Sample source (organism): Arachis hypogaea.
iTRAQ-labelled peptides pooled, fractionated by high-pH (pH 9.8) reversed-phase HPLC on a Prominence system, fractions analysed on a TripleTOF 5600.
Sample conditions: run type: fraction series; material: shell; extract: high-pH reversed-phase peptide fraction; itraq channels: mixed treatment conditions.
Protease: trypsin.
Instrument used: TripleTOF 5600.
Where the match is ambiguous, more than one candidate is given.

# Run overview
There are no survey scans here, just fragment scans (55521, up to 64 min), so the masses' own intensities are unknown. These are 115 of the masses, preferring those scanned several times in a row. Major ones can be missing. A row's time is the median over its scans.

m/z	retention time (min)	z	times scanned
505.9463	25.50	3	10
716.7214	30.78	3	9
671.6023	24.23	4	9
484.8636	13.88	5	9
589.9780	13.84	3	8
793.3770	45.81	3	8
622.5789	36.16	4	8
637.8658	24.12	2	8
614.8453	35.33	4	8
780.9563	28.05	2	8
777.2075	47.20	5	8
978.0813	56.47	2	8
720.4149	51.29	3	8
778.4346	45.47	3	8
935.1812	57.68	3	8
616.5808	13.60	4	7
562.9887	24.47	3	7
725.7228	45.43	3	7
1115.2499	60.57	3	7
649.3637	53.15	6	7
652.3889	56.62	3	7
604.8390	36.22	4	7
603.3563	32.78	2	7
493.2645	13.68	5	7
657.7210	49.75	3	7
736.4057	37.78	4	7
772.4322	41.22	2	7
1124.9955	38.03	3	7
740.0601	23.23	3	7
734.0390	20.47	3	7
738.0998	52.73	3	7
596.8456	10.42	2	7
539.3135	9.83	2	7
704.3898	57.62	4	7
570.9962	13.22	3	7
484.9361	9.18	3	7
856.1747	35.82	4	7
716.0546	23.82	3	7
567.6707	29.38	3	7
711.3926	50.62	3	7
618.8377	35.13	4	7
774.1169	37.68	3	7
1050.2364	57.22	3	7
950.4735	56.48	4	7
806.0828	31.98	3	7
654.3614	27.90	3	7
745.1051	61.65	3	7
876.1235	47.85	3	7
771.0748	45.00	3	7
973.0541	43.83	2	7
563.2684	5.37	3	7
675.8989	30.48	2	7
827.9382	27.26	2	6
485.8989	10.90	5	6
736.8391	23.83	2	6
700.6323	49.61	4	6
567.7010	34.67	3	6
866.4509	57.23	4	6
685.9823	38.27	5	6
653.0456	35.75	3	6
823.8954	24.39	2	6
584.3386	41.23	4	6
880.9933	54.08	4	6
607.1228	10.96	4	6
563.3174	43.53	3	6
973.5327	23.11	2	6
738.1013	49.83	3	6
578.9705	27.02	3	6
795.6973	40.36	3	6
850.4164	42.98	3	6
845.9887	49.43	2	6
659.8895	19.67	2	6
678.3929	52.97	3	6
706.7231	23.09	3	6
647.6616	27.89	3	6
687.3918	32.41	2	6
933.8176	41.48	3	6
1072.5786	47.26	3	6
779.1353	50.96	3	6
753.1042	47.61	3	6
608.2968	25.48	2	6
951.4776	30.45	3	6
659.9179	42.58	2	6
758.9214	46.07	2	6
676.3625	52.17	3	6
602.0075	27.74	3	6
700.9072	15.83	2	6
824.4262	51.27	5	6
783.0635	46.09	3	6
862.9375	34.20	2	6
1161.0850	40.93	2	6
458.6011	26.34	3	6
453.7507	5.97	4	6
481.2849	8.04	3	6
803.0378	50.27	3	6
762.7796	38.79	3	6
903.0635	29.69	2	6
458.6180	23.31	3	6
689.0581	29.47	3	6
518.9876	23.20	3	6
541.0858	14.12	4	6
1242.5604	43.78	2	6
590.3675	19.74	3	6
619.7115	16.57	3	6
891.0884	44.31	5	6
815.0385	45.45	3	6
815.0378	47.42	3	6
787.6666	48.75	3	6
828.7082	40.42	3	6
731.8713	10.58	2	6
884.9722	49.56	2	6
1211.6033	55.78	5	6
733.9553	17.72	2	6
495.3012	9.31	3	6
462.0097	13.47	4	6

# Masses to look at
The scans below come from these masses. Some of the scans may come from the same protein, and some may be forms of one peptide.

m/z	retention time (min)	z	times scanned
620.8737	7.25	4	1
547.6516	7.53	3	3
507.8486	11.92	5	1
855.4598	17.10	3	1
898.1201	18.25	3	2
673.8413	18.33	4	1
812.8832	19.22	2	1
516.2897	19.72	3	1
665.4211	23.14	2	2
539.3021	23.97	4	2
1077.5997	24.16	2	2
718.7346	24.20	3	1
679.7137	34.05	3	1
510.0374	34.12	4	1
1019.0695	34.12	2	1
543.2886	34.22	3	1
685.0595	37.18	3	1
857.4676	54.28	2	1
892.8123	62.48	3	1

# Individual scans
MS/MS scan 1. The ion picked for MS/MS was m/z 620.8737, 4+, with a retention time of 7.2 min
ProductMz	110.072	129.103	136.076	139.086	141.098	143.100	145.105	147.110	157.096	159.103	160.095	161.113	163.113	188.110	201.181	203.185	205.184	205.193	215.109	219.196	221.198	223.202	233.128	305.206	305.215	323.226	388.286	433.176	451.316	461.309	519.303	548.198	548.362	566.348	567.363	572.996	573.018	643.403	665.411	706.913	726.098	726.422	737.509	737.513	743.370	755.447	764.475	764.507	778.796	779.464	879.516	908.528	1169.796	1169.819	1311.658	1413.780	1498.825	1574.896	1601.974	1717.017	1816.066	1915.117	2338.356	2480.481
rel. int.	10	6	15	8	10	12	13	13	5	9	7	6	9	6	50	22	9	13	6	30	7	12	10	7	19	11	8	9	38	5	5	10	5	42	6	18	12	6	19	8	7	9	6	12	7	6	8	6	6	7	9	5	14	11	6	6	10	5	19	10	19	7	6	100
Interpreted peaks: 451.316 [y1]; 566.348 [y2]; 665.411 [y3]; 764.475 [y4]; 879.516 [y5]; 1311.658 [y9]; 737.513 [b1]; 1169.819 [b2]; 1601.974 [b6]; 1717.017 [b7]; 572.996 [b7+++]; 1816.066 [b8]; 908.528 [b8++]; 1915.117 [b9]; 2480.481 [parent]; 548.198 [internal PYGDD]; 136.076 [immonium Y]
Candidate: [iTRAQ8plex]-K[iTRAQ8plex]K[iTRAQ8plex]PYGDDVVDK[iTRAQ8plex]
Confidence: 99%
Other contenders: n/a
From: Carboxypeptidase (Ahy_B04g070117, A0A444ZEZ9)

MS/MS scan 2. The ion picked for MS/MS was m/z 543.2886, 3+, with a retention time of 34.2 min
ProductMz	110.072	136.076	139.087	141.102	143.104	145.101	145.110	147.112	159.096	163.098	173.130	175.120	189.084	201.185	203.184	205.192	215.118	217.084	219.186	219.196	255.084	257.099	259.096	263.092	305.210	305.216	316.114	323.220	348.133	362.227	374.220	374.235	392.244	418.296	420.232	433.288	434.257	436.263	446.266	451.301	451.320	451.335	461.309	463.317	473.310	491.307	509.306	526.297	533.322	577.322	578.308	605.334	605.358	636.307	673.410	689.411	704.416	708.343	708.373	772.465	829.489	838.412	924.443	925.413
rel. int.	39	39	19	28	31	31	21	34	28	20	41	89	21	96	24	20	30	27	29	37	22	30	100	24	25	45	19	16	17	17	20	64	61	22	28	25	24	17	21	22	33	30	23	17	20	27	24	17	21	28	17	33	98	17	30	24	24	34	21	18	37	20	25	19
Interpreted peaks: 175.120 [y1]; 446.266 [y4]; 577.322 [y5]; 708.343 [y6]; 924.443 [y8]; 392.244 [b1]; 491.307 [b2]; 605.358 [b3]; 704.416 [b4]; 473.310 [b2-H2O]; 463.317 [a2]; 305.210 [cleaved tag]
Candidate: [iTRAQ8plex]-SVNVSEMMASLR
Confidence: 99%
Other contenders: n/a
From: C3H1-type domain-containing protein (Ahy_B03g064736, A0A445A094)

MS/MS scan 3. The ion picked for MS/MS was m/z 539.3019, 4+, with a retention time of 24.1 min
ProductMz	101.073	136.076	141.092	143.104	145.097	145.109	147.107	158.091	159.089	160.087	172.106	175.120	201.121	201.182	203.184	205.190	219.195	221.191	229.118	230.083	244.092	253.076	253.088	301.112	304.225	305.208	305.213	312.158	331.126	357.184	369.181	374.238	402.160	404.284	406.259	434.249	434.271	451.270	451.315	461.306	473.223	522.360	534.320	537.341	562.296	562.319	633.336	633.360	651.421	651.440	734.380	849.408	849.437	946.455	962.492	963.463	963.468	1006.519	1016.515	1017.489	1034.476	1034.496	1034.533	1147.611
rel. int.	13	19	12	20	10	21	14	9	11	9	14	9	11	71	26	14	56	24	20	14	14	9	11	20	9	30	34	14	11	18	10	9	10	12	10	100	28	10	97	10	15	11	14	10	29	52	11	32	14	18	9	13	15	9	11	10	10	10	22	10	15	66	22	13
Interpreted peaks: 451.315 [y1]; 651.440 [y3]; 434.249 [b1]; 562.319 [b2]; 633.360 [b3]; 849.437 [b5]; 963.468 [b6]; 1034.496 [b7]; 1147.611 [b8]; 946.455 [b6-NH3]; 1016.515 [b7-H2O]; 1017.489 [b7-NH3]; 406.259 [a1]; 534.320 [a2]; 1006.519 [a7]; 331.126 [internal TDN]; 101.073 [immonium Q]; 305.213 [cleaved tag]
Candidate: [iTRAQ8plex]-EQATDNAILDQISK[iTRAQ8plex]
Confidence: 99%
Other contenders: n/a
From: peptidylprolyl isomerase (Ahy_B07g088718, A0A444YFA4)

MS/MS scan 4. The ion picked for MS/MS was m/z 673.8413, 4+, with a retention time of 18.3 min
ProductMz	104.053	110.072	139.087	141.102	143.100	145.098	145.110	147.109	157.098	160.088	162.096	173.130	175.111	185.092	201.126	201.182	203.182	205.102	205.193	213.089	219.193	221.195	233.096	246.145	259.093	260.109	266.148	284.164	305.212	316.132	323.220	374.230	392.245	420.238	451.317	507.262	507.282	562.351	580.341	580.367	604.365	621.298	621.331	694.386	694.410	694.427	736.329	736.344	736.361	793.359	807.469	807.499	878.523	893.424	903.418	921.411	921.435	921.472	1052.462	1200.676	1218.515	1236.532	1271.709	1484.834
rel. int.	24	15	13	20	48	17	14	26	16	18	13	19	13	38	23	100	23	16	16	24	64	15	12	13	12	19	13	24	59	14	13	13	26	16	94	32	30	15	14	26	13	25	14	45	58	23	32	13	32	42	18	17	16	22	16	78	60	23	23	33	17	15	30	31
Interpreted peaks: 451.317 [y1]; 580.367 [y2]; 694.410 [y3]; 807.499 [y4]; 878.523 [y5]; 392.245 [b1]; 507.262 [b2]; 736.344 [b4]; 793.359 [b5]; 921.411 [b6]; 1052.462 [b7]; 562.351 [y2-H2O]; 903.418 [b6-H2O]; 1236.532 [b9-H2O]; 893.424 [a6]; 104.053 [immonium M]; 305.212 [cleaved tag]
Candidate: [iTRAQ8plex]-SDNDGQMTTVTTMQAINEK[iTRAQ8plex]
Confidence: 99%
Other contenders: n/a
From: Ras GTPase-activating protein-binding protein (Ahy_B01g056636, A0A445AZ83)

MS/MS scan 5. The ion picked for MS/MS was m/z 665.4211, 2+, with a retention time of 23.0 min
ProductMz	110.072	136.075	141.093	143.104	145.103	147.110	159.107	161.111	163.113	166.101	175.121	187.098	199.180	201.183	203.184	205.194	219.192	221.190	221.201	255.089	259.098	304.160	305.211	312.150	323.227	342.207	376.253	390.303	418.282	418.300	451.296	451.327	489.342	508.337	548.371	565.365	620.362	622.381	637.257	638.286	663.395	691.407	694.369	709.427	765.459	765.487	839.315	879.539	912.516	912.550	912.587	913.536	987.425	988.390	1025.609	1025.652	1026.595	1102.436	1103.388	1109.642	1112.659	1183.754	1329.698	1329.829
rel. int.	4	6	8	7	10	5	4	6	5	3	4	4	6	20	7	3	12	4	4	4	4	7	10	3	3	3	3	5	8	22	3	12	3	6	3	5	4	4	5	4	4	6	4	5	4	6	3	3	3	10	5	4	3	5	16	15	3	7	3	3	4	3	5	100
Interpreted peaks: 451.327 [y1]; 508.337 [y2]; 765.487 [y5]; 912.550 [y6]; 418.300 [b1]; 565.365 [b2]; 622.381 [b3]; 709.427 [b4]; 879.539 [b6]; 691.407 [b4-H2O]; 390.303 [a1]
Candidate: [iTRAQ8plex]-LFGSIGK[iTRAQ8plex]
Confidence: 95%
Other contenders: n/a
From: Pyrroline-5-carboxylate reductase (Ahy_A06g026881, A0A445CM34)

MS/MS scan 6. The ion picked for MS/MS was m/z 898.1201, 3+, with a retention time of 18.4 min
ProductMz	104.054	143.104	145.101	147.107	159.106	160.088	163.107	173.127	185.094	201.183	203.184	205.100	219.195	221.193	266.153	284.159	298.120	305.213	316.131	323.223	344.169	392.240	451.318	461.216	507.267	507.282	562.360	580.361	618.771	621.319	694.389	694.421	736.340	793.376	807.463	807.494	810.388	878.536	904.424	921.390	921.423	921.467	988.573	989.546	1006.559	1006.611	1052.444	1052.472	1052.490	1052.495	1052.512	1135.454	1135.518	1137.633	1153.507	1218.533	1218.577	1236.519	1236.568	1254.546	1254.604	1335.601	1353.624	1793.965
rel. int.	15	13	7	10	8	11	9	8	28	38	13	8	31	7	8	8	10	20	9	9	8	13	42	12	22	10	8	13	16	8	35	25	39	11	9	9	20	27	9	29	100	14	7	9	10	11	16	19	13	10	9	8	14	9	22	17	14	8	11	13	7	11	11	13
Same neutral mass as scan 4, at another charge and at about the same time. Shared peaks include that scan's b4, b5, b6, b7, y1, y2, y4 and y5.
Interpreted peaks: 451.318 [y1]; 580.361 [y2]; 807.494 [y4]; 878.536 [y5]; 1137.633 [y7]; 392.240 [b1]; 507.267 [b2]; 621.319 [b3]; 736.340 [b4]; 793.376 [b5]; 921.423 [b6]; 1052.472 [b7]; 1153.507 [b8]; 1254.546 [b9]; 1353.624 [b10]; 562.360 [y2-H2O]; 988.573 [y6-H2O]; 989.546 [y6-NH3]; 1135.518 [b8-H2O]; 1236.568 [b9-H2O]; 1335.601 [b10-H2O]; 104.054 [immonium M]; 305.213 [cleaved tag]
Candidate: [iTRAQ8plex]-SDNDGQMTTVTTMQAINEK[iTRAQ8plex]
Confidence: 99%
Other contenders: n/a
From: Ras GTPase-activating protein-binding protein (Ahy_B01g056636, A0A445AZ83)

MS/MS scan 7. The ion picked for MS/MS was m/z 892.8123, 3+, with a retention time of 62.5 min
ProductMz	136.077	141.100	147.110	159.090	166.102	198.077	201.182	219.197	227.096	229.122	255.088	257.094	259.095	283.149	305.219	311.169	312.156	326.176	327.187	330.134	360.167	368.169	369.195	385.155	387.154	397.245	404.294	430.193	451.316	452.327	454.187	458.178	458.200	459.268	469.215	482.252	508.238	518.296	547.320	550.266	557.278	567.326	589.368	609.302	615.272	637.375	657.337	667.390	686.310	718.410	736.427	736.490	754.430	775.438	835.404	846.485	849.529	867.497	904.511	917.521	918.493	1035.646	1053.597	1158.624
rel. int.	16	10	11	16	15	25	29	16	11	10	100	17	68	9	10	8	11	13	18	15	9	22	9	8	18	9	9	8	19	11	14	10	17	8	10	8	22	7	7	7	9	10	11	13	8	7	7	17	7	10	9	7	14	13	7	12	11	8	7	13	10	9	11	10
Interpreted peaks: none made
Candidate: no peptide assigned

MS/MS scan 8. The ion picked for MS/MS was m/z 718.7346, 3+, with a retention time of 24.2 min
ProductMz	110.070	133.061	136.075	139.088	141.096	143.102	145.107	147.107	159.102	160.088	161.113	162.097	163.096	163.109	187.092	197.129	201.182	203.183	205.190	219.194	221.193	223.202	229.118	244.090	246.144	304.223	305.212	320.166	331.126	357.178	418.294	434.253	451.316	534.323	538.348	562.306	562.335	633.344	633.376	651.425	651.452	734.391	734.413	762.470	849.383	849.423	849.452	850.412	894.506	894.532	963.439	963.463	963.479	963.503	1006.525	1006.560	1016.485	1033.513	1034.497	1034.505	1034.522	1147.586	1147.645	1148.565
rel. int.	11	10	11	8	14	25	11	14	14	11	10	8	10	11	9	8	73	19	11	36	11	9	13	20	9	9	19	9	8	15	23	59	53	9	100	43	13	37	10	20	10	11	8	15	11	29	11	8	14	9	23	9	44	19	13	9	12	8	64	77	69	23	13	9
The same neutral mass as scan 3, in a different charge state and at about the same time. Shared peaks include that scan's b2, b3, b5, b6, b7, b8, y1 and y3.
Interpreted peaks: 451.316 [y1]; 538.348 [y2]; 651.425 [y3]; 894.532 [y5]; 434.253 [b1]; 562.306 [b2]; 633.344 [b3]; 734.391 [b4]; 849.423 [b5]; 963.463 [b6]; 1034.505 [b7]; 1147.586 [b8]; 762.470 [y4-NH3]; 1016.485 [b7-H2O]; 534.323 [a2]; 305.212 [cleaved tag]
Candidate: [iTRAQ8plex]-EQATDNAILDQISK[iTRAQ8plex]
Confidence: 99%
Other contenders: n/a
From: peptidylprolyl isomerase (Ahy_B07g088718, A0A444YFA4)

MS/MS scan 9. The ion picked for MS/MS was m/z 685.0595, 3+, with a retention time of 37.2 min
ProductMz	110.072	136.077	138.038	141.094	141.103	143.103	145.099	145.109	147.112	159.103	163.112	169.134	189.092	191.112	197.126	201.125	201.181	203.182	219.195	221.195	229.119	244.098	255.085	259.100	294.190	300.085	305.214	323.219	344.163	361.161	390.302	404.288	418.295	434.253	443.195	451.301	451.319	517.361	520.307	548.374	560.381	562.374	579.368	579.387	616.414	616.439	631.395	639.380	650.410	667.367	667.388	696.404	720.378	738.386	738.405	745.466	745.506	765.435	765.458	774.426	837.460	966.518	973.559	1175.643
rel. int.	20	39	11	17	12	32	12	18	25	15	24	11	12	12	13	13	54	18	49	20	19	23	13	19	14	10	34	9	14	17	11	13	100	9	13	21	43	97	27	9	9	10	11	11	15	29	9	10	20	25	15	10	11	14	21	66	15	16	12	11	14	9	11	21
Interpreted peaks: 451.319 [y1]; 579.368 [y2]; 650.410 [y3]; 765.435 [y4]; 418.295 [b1]; 517.361 [b2]; 616.439 [b3]; 745.466 [b4]; 1175.643 [b8]; 390.302 [a1]
Candidate: [iTRAQ8plex]-IVVEIDSDIDAQK[iTRAQ8plex]
Confidence: 99%
Other contenders: n/a
From: peptidylprolyl isomerase (Ahy_B07g088718, A0A444YFA4)

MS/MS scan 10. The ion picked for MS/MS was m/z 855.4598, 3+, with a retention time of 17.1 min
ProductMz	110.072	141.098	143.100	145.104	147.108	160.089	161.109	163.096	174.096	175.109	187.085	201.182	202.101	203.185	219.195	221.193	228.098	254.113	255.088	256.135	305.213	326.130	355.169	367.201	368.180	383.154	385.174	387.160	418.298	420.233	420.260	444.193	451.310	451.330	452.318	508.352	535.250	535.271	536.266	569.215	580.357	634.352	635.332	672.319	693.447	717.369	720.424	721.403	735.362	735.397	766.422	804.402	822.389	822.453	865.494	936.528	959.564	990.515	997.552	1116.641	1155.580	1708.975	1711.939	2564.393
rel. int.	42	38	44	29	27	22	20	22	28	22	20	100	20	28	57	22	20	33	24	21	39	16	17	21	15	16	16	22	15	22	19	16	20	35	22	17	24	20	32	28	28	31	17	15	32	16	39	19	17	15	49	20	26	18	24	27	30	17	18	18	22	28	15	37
Interpreted peaks: 451.310 [y1]; 580.357 [y2]; 693.447 [y3]; 959.564 [y5]; 420.233 [b1]; 535.271 [b2]; 735.397 [b4]; 990.515 [b7]; 717.369 [b4-H2O]; 804.402 [b5-H2O]; 2564.393 [parent]; 110.072 [immonium H]; 305.213 [cleaved tag]
Candidate: [iTRAQ8plex]-DDVTSPAGTTISGVHELEK[iTRAQ8plex]
Confidence: 90%
Other contenders: n/a
From: Pyrroline-5-carboxylate reductase (Ahy_A06g026881, A0A445CM34)

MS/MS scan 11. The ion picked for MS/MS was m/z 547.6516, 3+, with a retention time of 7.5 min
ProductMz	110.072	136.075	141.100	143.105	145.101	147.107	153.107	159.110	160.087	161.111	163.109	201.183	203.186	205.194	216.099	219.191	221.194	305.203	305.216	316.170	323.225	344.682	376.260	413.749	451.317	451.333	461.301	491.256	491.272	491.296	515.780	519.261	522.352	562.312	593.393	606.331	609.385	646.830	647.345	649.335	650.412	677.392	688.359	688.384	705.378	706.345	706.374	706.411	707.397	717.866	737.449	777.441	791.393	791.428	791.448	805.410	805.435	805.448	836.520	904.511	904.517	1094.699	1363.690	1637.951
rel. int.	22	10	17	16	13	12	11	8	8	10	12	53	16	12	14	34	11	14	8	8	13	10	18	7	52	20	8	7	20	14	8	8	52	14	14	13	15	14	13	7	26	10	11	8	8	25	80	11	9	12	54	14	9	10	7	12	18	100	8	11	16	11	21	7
Interpreted peaks: 451.317 [y1]; 522.352 [y2]; 609.385 [y3]; 737.449 [y5]; 606.331 [b3]; 791.428 [b5]; 904.511 [b6]
Candidate: [iTRAQ8plex]-ETAANIGASAK[iTRAQ8plex]
Confidence: 99%
Other contenders: n/a
From: 18 kDa seed maturation protein (LEA4, A0A1L5JJI0)

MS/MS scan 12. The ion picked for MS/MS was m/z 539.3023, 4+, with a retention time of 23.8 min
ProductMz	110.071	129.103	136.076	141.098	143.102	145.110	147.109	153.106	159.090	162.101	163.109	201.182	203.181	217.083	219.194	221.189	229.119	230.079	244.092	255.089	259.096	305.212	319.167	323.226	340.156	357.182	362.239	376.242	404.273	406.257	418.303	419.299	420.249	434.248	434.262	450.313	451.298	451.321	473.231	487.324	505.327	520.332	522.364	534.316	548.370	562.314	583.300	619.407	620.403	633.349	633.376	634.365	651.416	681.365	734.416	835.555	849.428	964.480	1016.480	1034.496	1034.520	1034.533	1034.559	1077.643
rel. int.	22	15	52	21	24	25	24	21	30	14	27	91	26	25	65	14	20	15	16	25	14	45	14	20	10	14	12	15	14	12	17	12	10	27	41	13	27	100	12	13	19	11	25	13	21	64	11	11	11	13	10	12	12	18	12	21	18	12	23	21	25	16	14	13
The same precursor as scan 3 and at about the same time. Recurring here: scan 3's b2, b3, b5, b7 and y1.
Interpreted peaks: 451.321 [y1]; 434.262 [b1]; 562.314 [b2]; 633.349 [b3]; 849.428 [b5]; 1034.496 [b7]; 520.332 [y2-H2O]; 1016.480 [b7-H2O]; 406.257 [a1]; 534.316 [a2]; 305.212 [cleaved tag]
Candidate: [iTRAQ8plex]-EQATDNAILDQISK[iTRAQ8plex]
Confidence: 90%
Other contenders: n/a
From: peptidylprolyl isomerase (Ahy_B07g088718, A0A444YFA4)

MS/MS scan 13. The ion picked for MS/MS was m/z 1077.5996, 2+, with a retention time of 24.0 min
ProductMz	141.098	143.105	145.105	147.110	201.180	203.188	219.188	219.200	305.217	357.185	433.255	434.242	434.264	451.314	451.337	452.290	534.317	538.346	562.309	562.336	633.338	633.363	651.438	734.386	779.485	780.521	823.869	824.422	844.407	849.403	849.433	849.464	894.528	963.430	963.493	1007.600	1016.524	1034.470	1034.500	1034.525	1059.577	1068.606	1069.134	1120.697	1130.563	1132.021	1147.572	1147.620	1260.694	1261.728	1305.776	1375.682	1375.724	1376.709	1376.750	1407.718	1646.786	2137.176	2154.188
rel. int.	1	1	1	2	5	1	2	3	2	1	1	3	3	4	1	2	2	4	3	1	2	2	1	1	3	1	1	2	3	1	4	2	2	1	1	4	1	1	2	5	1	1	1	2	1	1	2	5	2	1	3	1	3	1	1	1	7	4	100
Same neutral mass as scan 8, in a different charge state and at about the same time. Recurring here: that scan's b4, b5, b7, b8, y1, y2, y3 and y5.
Interpreted peaks: 451.314 [y1]; 538.346 [y2]; 651.438 [y3]; 779.485 [y4]; 894.528 [y5]; 1007.600 [y6]; 1120.697 [y7]; 1305.776 [y9]; 434.264 [b1]; 562.309 [b2]; 633.363 [b3]; 734.386 [b4]; 849.433 [b5]; 1034.500 [b7]; 1147.572 [b8]; 1260.694 [b9]; 1375.682 [b10]; 1130.563 [b8-NH3]; 534.317 [a2]; 1068.606 [parent-H2O++]; 2154.188 [parent]
Candidate: [iTRAQ8plex]-EQATDNAILDQISK[iTRAQ8plex]
Confidence: 99%
Other contenders: n/a
From: peptidylprolyl isomerase (Ahy_B07g088718, A0A444YFA4)

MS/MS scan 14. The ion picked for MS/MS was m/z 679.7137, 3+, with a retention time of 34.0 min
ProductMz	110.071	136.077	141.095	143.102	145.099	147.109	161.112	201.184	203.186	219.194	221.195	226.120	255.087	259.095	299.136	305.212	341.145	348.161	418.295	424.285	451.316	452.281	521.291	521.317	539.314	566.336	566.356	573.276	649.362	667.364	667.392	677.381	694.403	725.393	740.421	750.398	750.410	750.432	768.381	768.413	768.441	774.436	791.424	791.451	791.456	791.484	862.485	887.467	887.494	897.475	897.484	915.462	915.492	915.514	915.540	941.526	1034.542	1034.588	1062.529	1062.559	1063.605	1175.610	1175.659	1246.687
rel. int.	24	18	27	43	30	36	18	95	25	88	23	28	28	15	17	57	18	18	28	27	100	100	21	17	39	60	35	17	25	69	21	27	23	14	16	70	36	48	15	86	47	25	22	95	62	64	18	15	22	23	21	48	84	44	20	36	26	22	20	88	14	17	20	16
Interpreted peaks: 451.316 [y1]; 566.336 [y2]; 694.403 [y3]; 791.456 [y4]; 862.485 [y5]; 452.281 [b1]; 539.314 [b2]; 667.364 [b3]; 768.413 [b4]; 915.492 [b5]; 1062.559 [b6]; 1175.659 [b7]; 1246.687 [b8]; 677.381 [y3-NH3]; 774.436 [y4-NH3]; 649.362 [b3-H2O]; 750.410 [b4-H2O]; 897.475 [b5-H2O]; 424.285 [a1]; 740.421 [a4]; 887.494 [a5]; 341.145 [internal PQD]; 305.212 [cleaved tag]
Candidate: [iTRAQ8plex]-FSQTFFLAPQDK[iTRAQ8plex]
Confidence: 99%
Other contenders: n/a
From: Ras GTPase-activating protein-binding protein (Ahy_B01g056636, A0A445AZ83)

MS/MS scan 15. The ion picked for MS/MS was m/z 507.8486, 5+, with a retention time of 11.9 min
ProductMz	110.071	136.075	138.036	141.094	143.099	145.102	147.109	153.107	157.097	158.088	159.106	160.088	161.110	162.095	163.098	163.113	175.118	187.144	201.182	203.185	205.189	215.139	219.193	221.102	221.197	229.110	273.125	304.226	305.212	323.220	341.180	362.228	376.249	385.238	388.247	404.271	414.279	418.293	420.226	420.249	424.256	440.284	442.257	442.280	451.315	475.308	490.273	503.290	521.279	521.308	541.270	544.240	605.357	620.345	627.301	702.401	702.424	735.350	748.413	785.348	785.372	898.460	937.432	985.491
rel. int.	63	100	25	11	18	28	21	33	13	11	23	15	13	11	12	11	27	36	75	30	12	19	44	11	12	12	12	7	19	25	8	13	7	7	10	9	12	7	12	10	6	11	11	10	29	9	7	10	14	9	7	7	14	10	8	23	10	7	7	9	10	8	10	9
Interpreted peaks: none made
Candidate: unidentified

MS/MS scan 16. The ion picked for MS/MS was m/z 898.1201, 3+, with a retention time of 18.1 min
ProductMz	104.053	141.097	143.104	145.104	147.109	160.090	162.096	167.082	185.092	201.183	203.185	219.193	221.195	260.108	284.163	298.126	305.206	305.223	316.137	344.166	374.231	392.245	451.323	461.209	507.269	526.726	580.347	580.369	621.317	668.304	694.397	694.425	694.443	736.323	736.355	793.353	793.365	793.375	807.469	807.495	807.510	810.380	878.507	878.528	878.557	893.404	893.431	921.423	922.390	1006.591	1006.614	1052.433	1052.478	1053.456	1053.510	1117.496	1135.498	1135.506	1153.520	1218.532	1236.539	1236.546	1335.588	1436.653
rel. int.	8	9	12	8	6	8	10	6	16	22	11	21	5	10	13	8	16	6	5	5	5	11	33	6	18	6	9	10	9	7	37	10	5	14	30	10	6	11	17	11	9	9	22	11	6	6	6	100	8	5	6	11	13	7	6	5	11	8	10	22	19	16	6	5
Same precursor as scan 6 and at about the same time. Recurring here: that scan's b5, b6, b7, b8, y1, y2, y4 and y5.
Interpreted peaks: 451.323 [y1]; 580.369 [y2]; 694.397 [y3]; 807.495 [y4]; 878.528 [y5]; 1006.591 [y6]; 392.245 [b1]; 507.269 [b2]; 621.317 [b3]; 736.355 [b4]; 793.365 [b5]; 921.423 [b6]; 1052.478 [b7]; 1153.520 [b8]; 1135.498 [b8-H2O]; 1236.546 [b9-H2O]; 1436.653 [b11-H2O]; 893.431 [a6]; 260.108 [internal QM]; 104.053 [immonium M]
Candidate: [iTRAQ8plex]-SDNDGQMTTVTTMQAINEK[iTRAQ8plex]
Confidence: 99%
Other contenders: n/a
From: Ras GTPase-activating protein-binding protein (Ahy_B01g056636, A0A445AZ83)

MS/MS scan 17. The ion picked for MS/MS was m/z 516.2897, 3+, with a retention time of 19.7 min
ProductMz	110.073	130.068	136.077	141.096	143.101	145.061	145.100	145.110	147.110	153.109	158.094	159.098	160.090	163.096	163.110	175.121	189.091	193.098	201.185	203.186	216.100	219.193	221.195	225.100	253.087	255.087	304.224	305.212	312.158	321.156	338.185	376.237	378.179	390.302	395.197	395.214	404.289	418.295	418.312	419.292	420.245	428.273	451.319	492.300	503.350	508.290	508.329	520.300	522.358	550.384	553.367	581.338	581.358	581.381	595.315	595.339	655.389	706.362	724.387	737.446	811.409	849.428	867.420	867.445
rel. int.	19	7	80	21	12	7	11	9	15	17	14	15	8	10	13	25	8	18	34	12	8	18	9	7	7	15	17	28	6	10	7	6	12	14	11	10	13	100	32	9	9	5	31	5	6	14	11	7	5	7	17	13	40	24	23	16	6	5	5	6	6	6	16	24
Interpreted peaks: 175.121 [y1]; 338.185 [y2]; 395.197 [y3]; 508.290 [y4]; 595.315 [y5]; 867.420 [y8]; 418.295 [b1]; 581.358 [b2]; 737.446 [b4]; 158.094 [y1-NH3]; 321.156 [y2-NH3]; 378.179 [y3-NH3]; 706.362 [y6-NH3]; 849.428 [y8-H2O]; 390.302 [a1]; 553.367 [a2]; 136.077 [immonium Y]; 305.212 [cleaved tag]
Candidate: [iTRAQ8plex]-LYVGSQSLGYR
Confidence: 99%
Other contenders: n/a
From: Actin-related protein 4 (Ahy_B09g095325, A0A444XDK0)

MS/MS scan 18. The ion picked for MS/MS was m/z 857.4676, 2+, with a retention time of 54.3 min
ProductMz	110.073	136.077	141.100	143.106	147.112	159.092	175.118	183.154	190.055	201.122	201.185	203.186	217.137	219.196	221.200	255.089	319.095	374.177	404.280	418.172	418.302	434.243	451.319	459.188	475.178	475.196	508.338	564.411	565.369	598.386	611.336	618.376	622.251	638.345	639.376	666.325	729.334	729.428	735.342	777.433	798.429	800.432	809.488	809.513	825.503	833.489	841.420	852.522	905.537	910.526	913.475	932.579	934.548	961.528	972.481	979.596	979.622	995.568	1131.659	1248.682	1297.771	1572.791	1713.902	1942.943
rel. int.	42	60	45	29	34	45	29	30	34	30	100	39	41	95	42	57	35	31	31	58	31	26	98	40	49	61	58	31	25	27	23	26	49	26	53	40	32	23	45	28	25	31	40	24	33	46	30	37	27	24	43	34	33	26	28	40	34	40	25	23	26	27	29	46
Interpreted peaks: 451.319 [y1]; 508.338 [y2]; 639.376 [y3]; 809.488 [y5]; 979.596 [y7]; 190.055 [b1]; 319.095 [b2]; 418.172 [b3]; 475.178 [b4]; 622.251 [b5]; 735.342 [b6]; 905.537 [y6-NH3]
Candidate: [Acetyl]-M[Oxidation]EVGFLGLGIMGK[iTRAQ8plex]
Confidence: 99%
Other contenders: n/a
From: Glyoxylate/succinic semialdehyde reductase (Ahy_A02g009788, A0A445EID0)

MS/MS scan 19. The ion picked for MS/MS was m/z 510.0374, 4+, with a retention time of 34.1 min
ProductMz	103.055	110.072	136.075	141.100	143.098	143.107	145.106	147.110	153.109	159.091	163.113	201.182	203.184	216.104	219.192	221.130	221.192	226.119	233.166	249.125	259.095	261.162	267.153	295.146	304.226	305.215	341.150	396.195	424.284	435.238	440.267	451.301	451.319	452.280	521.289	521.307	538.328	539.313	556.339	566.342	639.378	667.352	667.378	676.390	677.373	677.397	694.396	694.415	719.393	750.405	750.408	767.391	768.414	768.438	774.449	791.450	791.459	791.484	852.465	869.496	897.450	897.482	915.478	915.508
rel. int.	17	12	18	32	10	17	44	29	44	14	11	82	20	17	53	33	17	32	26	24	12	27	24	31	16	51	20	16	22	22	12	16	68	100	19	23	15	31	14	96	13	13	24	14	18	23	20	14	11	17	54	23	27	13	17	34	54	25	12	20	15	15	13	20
The same neutral mass as scan 14, in a different charge state and at about the same time. The peaks in common include that scan's b2, b3, b4, b5, y1, y2, y3 and y4.
Interpreted peaks: 451.319 [y1]; 566.342 [y2]; 694.396 [y3]; 791.459 [y4]; 452.280 [b1]; 539.313 [b2]; 667.378 [b3]; 768.414 [b4]; 915.478 [b5]; 676.390 [y3-H2O]; 677.373 [y3-NH3]; 521.307 [b2-H2O]; 750.408 [b4-H2O]; 897.482 [b5-H2O]; 424.284 [a1]; 639.378 [a3]
Candidate: [iTRAQ8plex]-FSQTFFLAPQDK[iTRAQ8plex]
Confidence: 99%
Other contenders: n/a
From: Ras GTPase-activating protein-binding protein (Ahy_B01g056636, A0A445AZ83)

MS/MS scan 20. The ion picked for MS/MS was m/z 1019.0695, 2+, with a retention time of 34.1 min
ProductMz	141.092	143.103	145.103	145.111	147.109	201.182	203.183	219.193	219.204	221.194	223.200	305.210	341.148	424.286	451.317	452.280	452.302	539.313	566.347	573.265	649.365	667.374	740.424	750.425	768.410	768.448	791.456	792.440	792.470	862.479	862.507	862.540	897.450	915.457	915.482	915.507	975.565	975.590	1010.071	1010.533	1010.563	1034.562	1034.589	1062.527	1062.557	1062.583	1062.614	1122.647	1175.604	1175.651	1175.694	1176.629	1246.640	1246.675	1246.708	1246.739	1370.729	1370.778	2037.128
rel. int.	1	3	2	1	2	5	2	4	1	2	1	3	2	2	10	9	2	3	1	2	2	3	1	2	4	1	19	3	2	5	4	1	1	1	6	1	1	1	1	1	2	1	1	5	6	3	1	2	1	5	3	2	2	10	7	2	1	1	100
Same neutral mass as scan 19, at another charge and at about the same time. The peaks in common include that scan's b1, b2, b3, b4, b5, y1, y2 and y4.
Interpreted peaks: 451.317 [y1]; 566.347 [y2]; 791.456 [y4]; 862.507 [y5]; 975.590 [y6]; 1122.647 [y7]; 1370.778 [y9]; 452.280 [b1]; 539.313 [b2]; 667.374 [b3]; 768.410 [b4]; 915.482 [b5]; 1062.557 [b6]; 1175.651 [b7]; 1246.675 [b8]; 649.365 [b3-H2O]; 424.286 [a1]; 740.424 [a4]; 1034.562 [a6]; 1010.071 [parent-H2O++]; 1010.563 [parent-NH3++]; 2037.128 [parent]; 341.148 [internal PQD]
Candidate: [iTRAQ8plex]-FSQTFFLAPQDK[iTRAQ8plex]
Confidence: 99%
Other contenders: n/a
From: Ras GTPase-activating protein-binding protein (Ahy_B01g056636, A0A445AZ83)

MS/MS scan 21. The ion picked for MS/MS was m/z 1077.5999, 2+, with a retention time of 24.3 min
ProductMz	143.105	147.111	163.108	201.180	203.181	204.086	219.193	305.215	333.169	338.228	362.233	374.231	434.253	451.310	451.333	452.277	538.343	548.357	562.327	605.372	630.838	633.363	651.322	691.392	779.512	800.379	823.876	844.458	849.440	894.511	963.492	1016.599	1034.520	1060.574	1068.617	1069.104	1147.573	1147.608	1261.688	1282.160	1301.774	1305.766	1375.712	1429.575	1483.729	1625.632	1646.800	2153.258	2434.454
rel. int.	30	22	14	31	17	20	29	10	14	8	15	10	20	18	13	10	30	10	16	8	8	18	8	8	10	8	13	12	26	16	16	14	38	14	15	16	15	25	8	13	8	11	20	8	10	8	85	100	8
Same precursor as scan 13 and at about the same time. Recurring here: that scan's b5, b7, b8, b10, y1, y2, y5 and y9.
Interpreted peaks: 451.310 [y1]; 538.343 [y2]; 894.511 [y5]; 1305.766 [y9]; 434.253 [b1]; 633.363 [b3]; 849.440 [b5]; 1034.520 [b7]; 1147.573 [b8]; 1375.712 [b10]; 1069.104 [parent-NH3++]
Candidate: [iTRAQ8plex]-EQATDNAILDQISK[iTRAQ8plex]
Confidence: 99%
Other contenders: n/a
From: peptidylprolyl isomerase (Ahy_B07g088718, A0A444YFA4)

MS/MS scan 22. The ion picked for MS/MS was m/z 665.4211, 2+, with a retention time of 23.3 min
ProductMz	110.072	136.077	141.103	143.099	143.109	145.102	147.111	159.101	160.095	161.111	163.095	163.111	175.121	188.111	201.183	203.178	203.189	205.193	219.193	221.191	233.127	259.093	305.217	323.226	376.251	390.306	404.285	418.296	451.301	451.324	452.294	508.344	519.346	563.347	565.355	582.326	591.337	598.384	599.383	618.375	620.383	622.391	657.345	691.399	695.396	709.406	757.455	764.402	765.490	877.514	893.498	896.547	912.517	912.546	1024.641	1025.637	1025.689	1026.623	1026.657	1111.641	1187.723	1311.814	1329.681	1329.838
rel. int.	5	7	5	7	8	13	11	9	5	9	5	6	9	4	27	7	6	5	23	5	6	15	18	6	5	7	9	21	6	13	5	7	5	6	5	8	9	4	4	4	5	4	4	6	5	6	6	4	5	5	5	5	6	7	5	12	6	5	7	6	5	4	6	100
The same precursor as scan 5 and at about the same time. Recurring here: that scan's b1, b2, b3, y1, y2, y5 and y6.
Interpreted peaks: 451.324 [y1]; 508.344 [y2]; 765.490 [y5]; 912.546 [y6]; 418.296 [b1]; 565.355 [b2]; 622.391 [b3]; 709.406 [b4]; 691.399 [b4-H2O]; 390.306 [a1]; 1329.838 [parent]
Candidate: [iTRAQ8plex]-LFGSIGK[iTRAQ8plex]
Confidence: 90%
Other contenders: n/a
From: Pyrroline-5-carboxylate reductase (Ahy_A06g026881, A0A445CM34)

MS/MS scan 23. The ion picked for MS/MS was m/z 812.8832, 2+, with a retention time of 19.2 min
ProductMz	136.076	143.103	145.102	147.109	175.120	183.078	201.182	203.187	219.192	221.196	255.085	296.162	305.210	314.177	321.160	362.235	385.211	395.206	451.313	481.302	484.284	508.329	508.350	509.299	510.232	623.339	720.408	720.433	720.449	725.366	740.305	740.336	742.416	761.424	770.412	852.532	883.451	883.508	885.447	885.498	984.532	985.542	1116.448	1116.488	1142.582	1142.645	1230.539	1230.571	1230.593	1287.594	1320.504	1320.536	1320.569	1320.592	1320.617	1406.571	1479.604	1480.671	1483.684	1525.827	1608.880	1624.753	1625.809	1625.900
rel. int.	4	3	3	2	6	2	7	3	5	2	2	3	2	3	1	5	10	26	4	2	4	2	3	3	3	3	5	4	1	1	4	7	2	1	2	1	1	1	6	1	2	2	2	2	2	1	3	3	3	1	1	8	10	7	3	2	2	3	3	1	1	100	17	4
Interpreted peaks: 175.120 [y1]; 395.206 [y3]; 510.232 [y4]; 740.336 [y6]; 1116.448 [y9]; 362.235 [b1]; 509.299 [b2]; 623.339 [b3]; 770.412 [b4]; 885.447 [b5]; 1230.571 [b8]; 1287.594 [b9]; 321.160 [y2-NH3]; 481.302 [a2]; 1624.753 [parent]; 136.076 [immonium Y]
Candidate: [iTRAQ8plex]-GFNFDTEDGYR
Confidence: 99%
Other contenders: n/a
From: peptidylprolyl isomerase (Ahy_B07g088718, A0A444YFA4)

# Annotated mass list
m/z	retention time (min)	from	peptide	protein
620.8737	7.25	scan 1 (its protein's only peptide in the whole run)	[iTRAQ8plex]-K[iTRAQ8plex]K[iTRAQ8plex]PYGDDVVDK[iTRAQ8plex]	Carboxypeptidase (A0A444ZEZ9) (rests on one peptide)
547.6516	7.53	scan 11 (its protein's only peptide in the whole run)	[iTRAQ8plex]-ETAANIGASAK[iTRAQ8plex]	LEA4 (rests on one peptide)
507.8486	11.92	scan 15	unknown	-
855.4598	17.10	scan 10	[iTRAQ8plex]-DDVTSPAGTTISGVHELEK[iTRAQ8plex]	Pyrroline-5-carboxylate reductase (A0A445CM34)
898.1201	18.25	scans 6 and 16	[iTRAQ8plex]-SDNDGQMTTVTTMQAINEK[iTRAQ8plex]	Ras GTPase-activating protein-binding protein (A0A445AZ83)
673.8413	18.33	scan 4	[iTRAQ8plex]-SDNDGQMTTVTTMQAINEK[iTRAQ8plex]	Ras GTPase-activating protein-binding protein (A0A445AZ83)
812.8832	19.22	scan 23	[iTRAQ8plex]-GFNFDTEDGYR	peptidylprolyl isomerase (A0A444YFA4)
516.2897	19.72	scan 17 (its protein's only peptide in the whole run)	[iTRAQ8plex]-LYVGSQSLGYR	Actin-related protein 4 (A0A444XDK0) (rests on one peptide)
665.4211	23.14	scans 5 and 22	[iTRAQ8plex]-LFGSIGK[iTRAQ8plex]	Pyrroline-5-carboxylate reductase (A0A445CM34)
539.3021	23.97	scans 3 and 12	[iTRAQ8plex]-EQATDNAILDQISK[iTRAQ8plex]	peptidylprolyl isomerase (A0A444YFA4)
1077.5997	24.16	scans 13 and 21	[iTRAQ8plex]-EQATDNAILDQISK[iTRAQ8plex]	peptidylprolyl isomerase (A0A444YFA4)
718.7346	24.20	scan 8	[iTRAQ8plex]-EQATDNAILDQISK[iTRAQ8plex]	peptidylprolyl isomerase (A0A444YFA4)
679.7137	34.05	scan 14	[iTRAQ8plex]-FSQTFFLAPQDK[iTRAQ8plex]	Ras GTPase-activating protein-binding protein (A0A445AZ83)
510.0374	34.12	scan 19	[iTRAQ8plex]-FSQTFFLAPQDK[iTRAQ8plex]	Ras GTPase-activating protein-binding protein (A0A445AZ83)
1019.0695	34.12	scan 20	[iTRAQ8plex]-FSQTFFLAPQDK[iTRAQ8plex]	Ras GTPase-activating protein-binding protein (A0A445AZ83)
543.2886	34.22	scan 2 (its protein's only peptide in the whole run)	[iTRAQ8plex]-SVNVSEMMASLR	C3H1-type domain-containing protein (A0A445A094) (rests on one peptide)
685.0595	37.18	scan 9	[iTRAQ8plex]-IVVEIDSDIDAQK[iTRAQ8plex]	peptidylprolyl isomerase (A0A444YFA4)
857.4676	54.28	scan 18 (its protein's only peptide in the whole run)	[Acetyl]-M[Oxidation]EVGFLGLGIMGK[iTRAQ8plex]	Glyoxylate/succinic semialdehyde reductase (A0A445EID0) (rests on one peptide)
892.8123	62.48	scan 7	unknown	-

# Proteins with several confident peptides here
- Scans 3, 8, 9, 12, 13, 21 and 23: 3 peptides of peptidylprolyl isomerase (Ahy_B07g088718, A0A444YFA4). These scans cover residues 241-253, 309-319 and 409-422 of its 556 residues.
- Scans 4, 6, 14, 16, 19 and 20: 2 peptides of Ras GTPase-activating protein-binding protein (Ahy_B01g056636, A0A445AZ83). These scans cover residues 49-67 and 111-122 of its 465 residues.
- Scans 5, 10 and 22: 2 peptides of Pyrroline-5-carboxylate reductase (Ahy_A06g026881, A0A445CM34). These scans cover residues 187-193 and 264-282 of its 304 residues.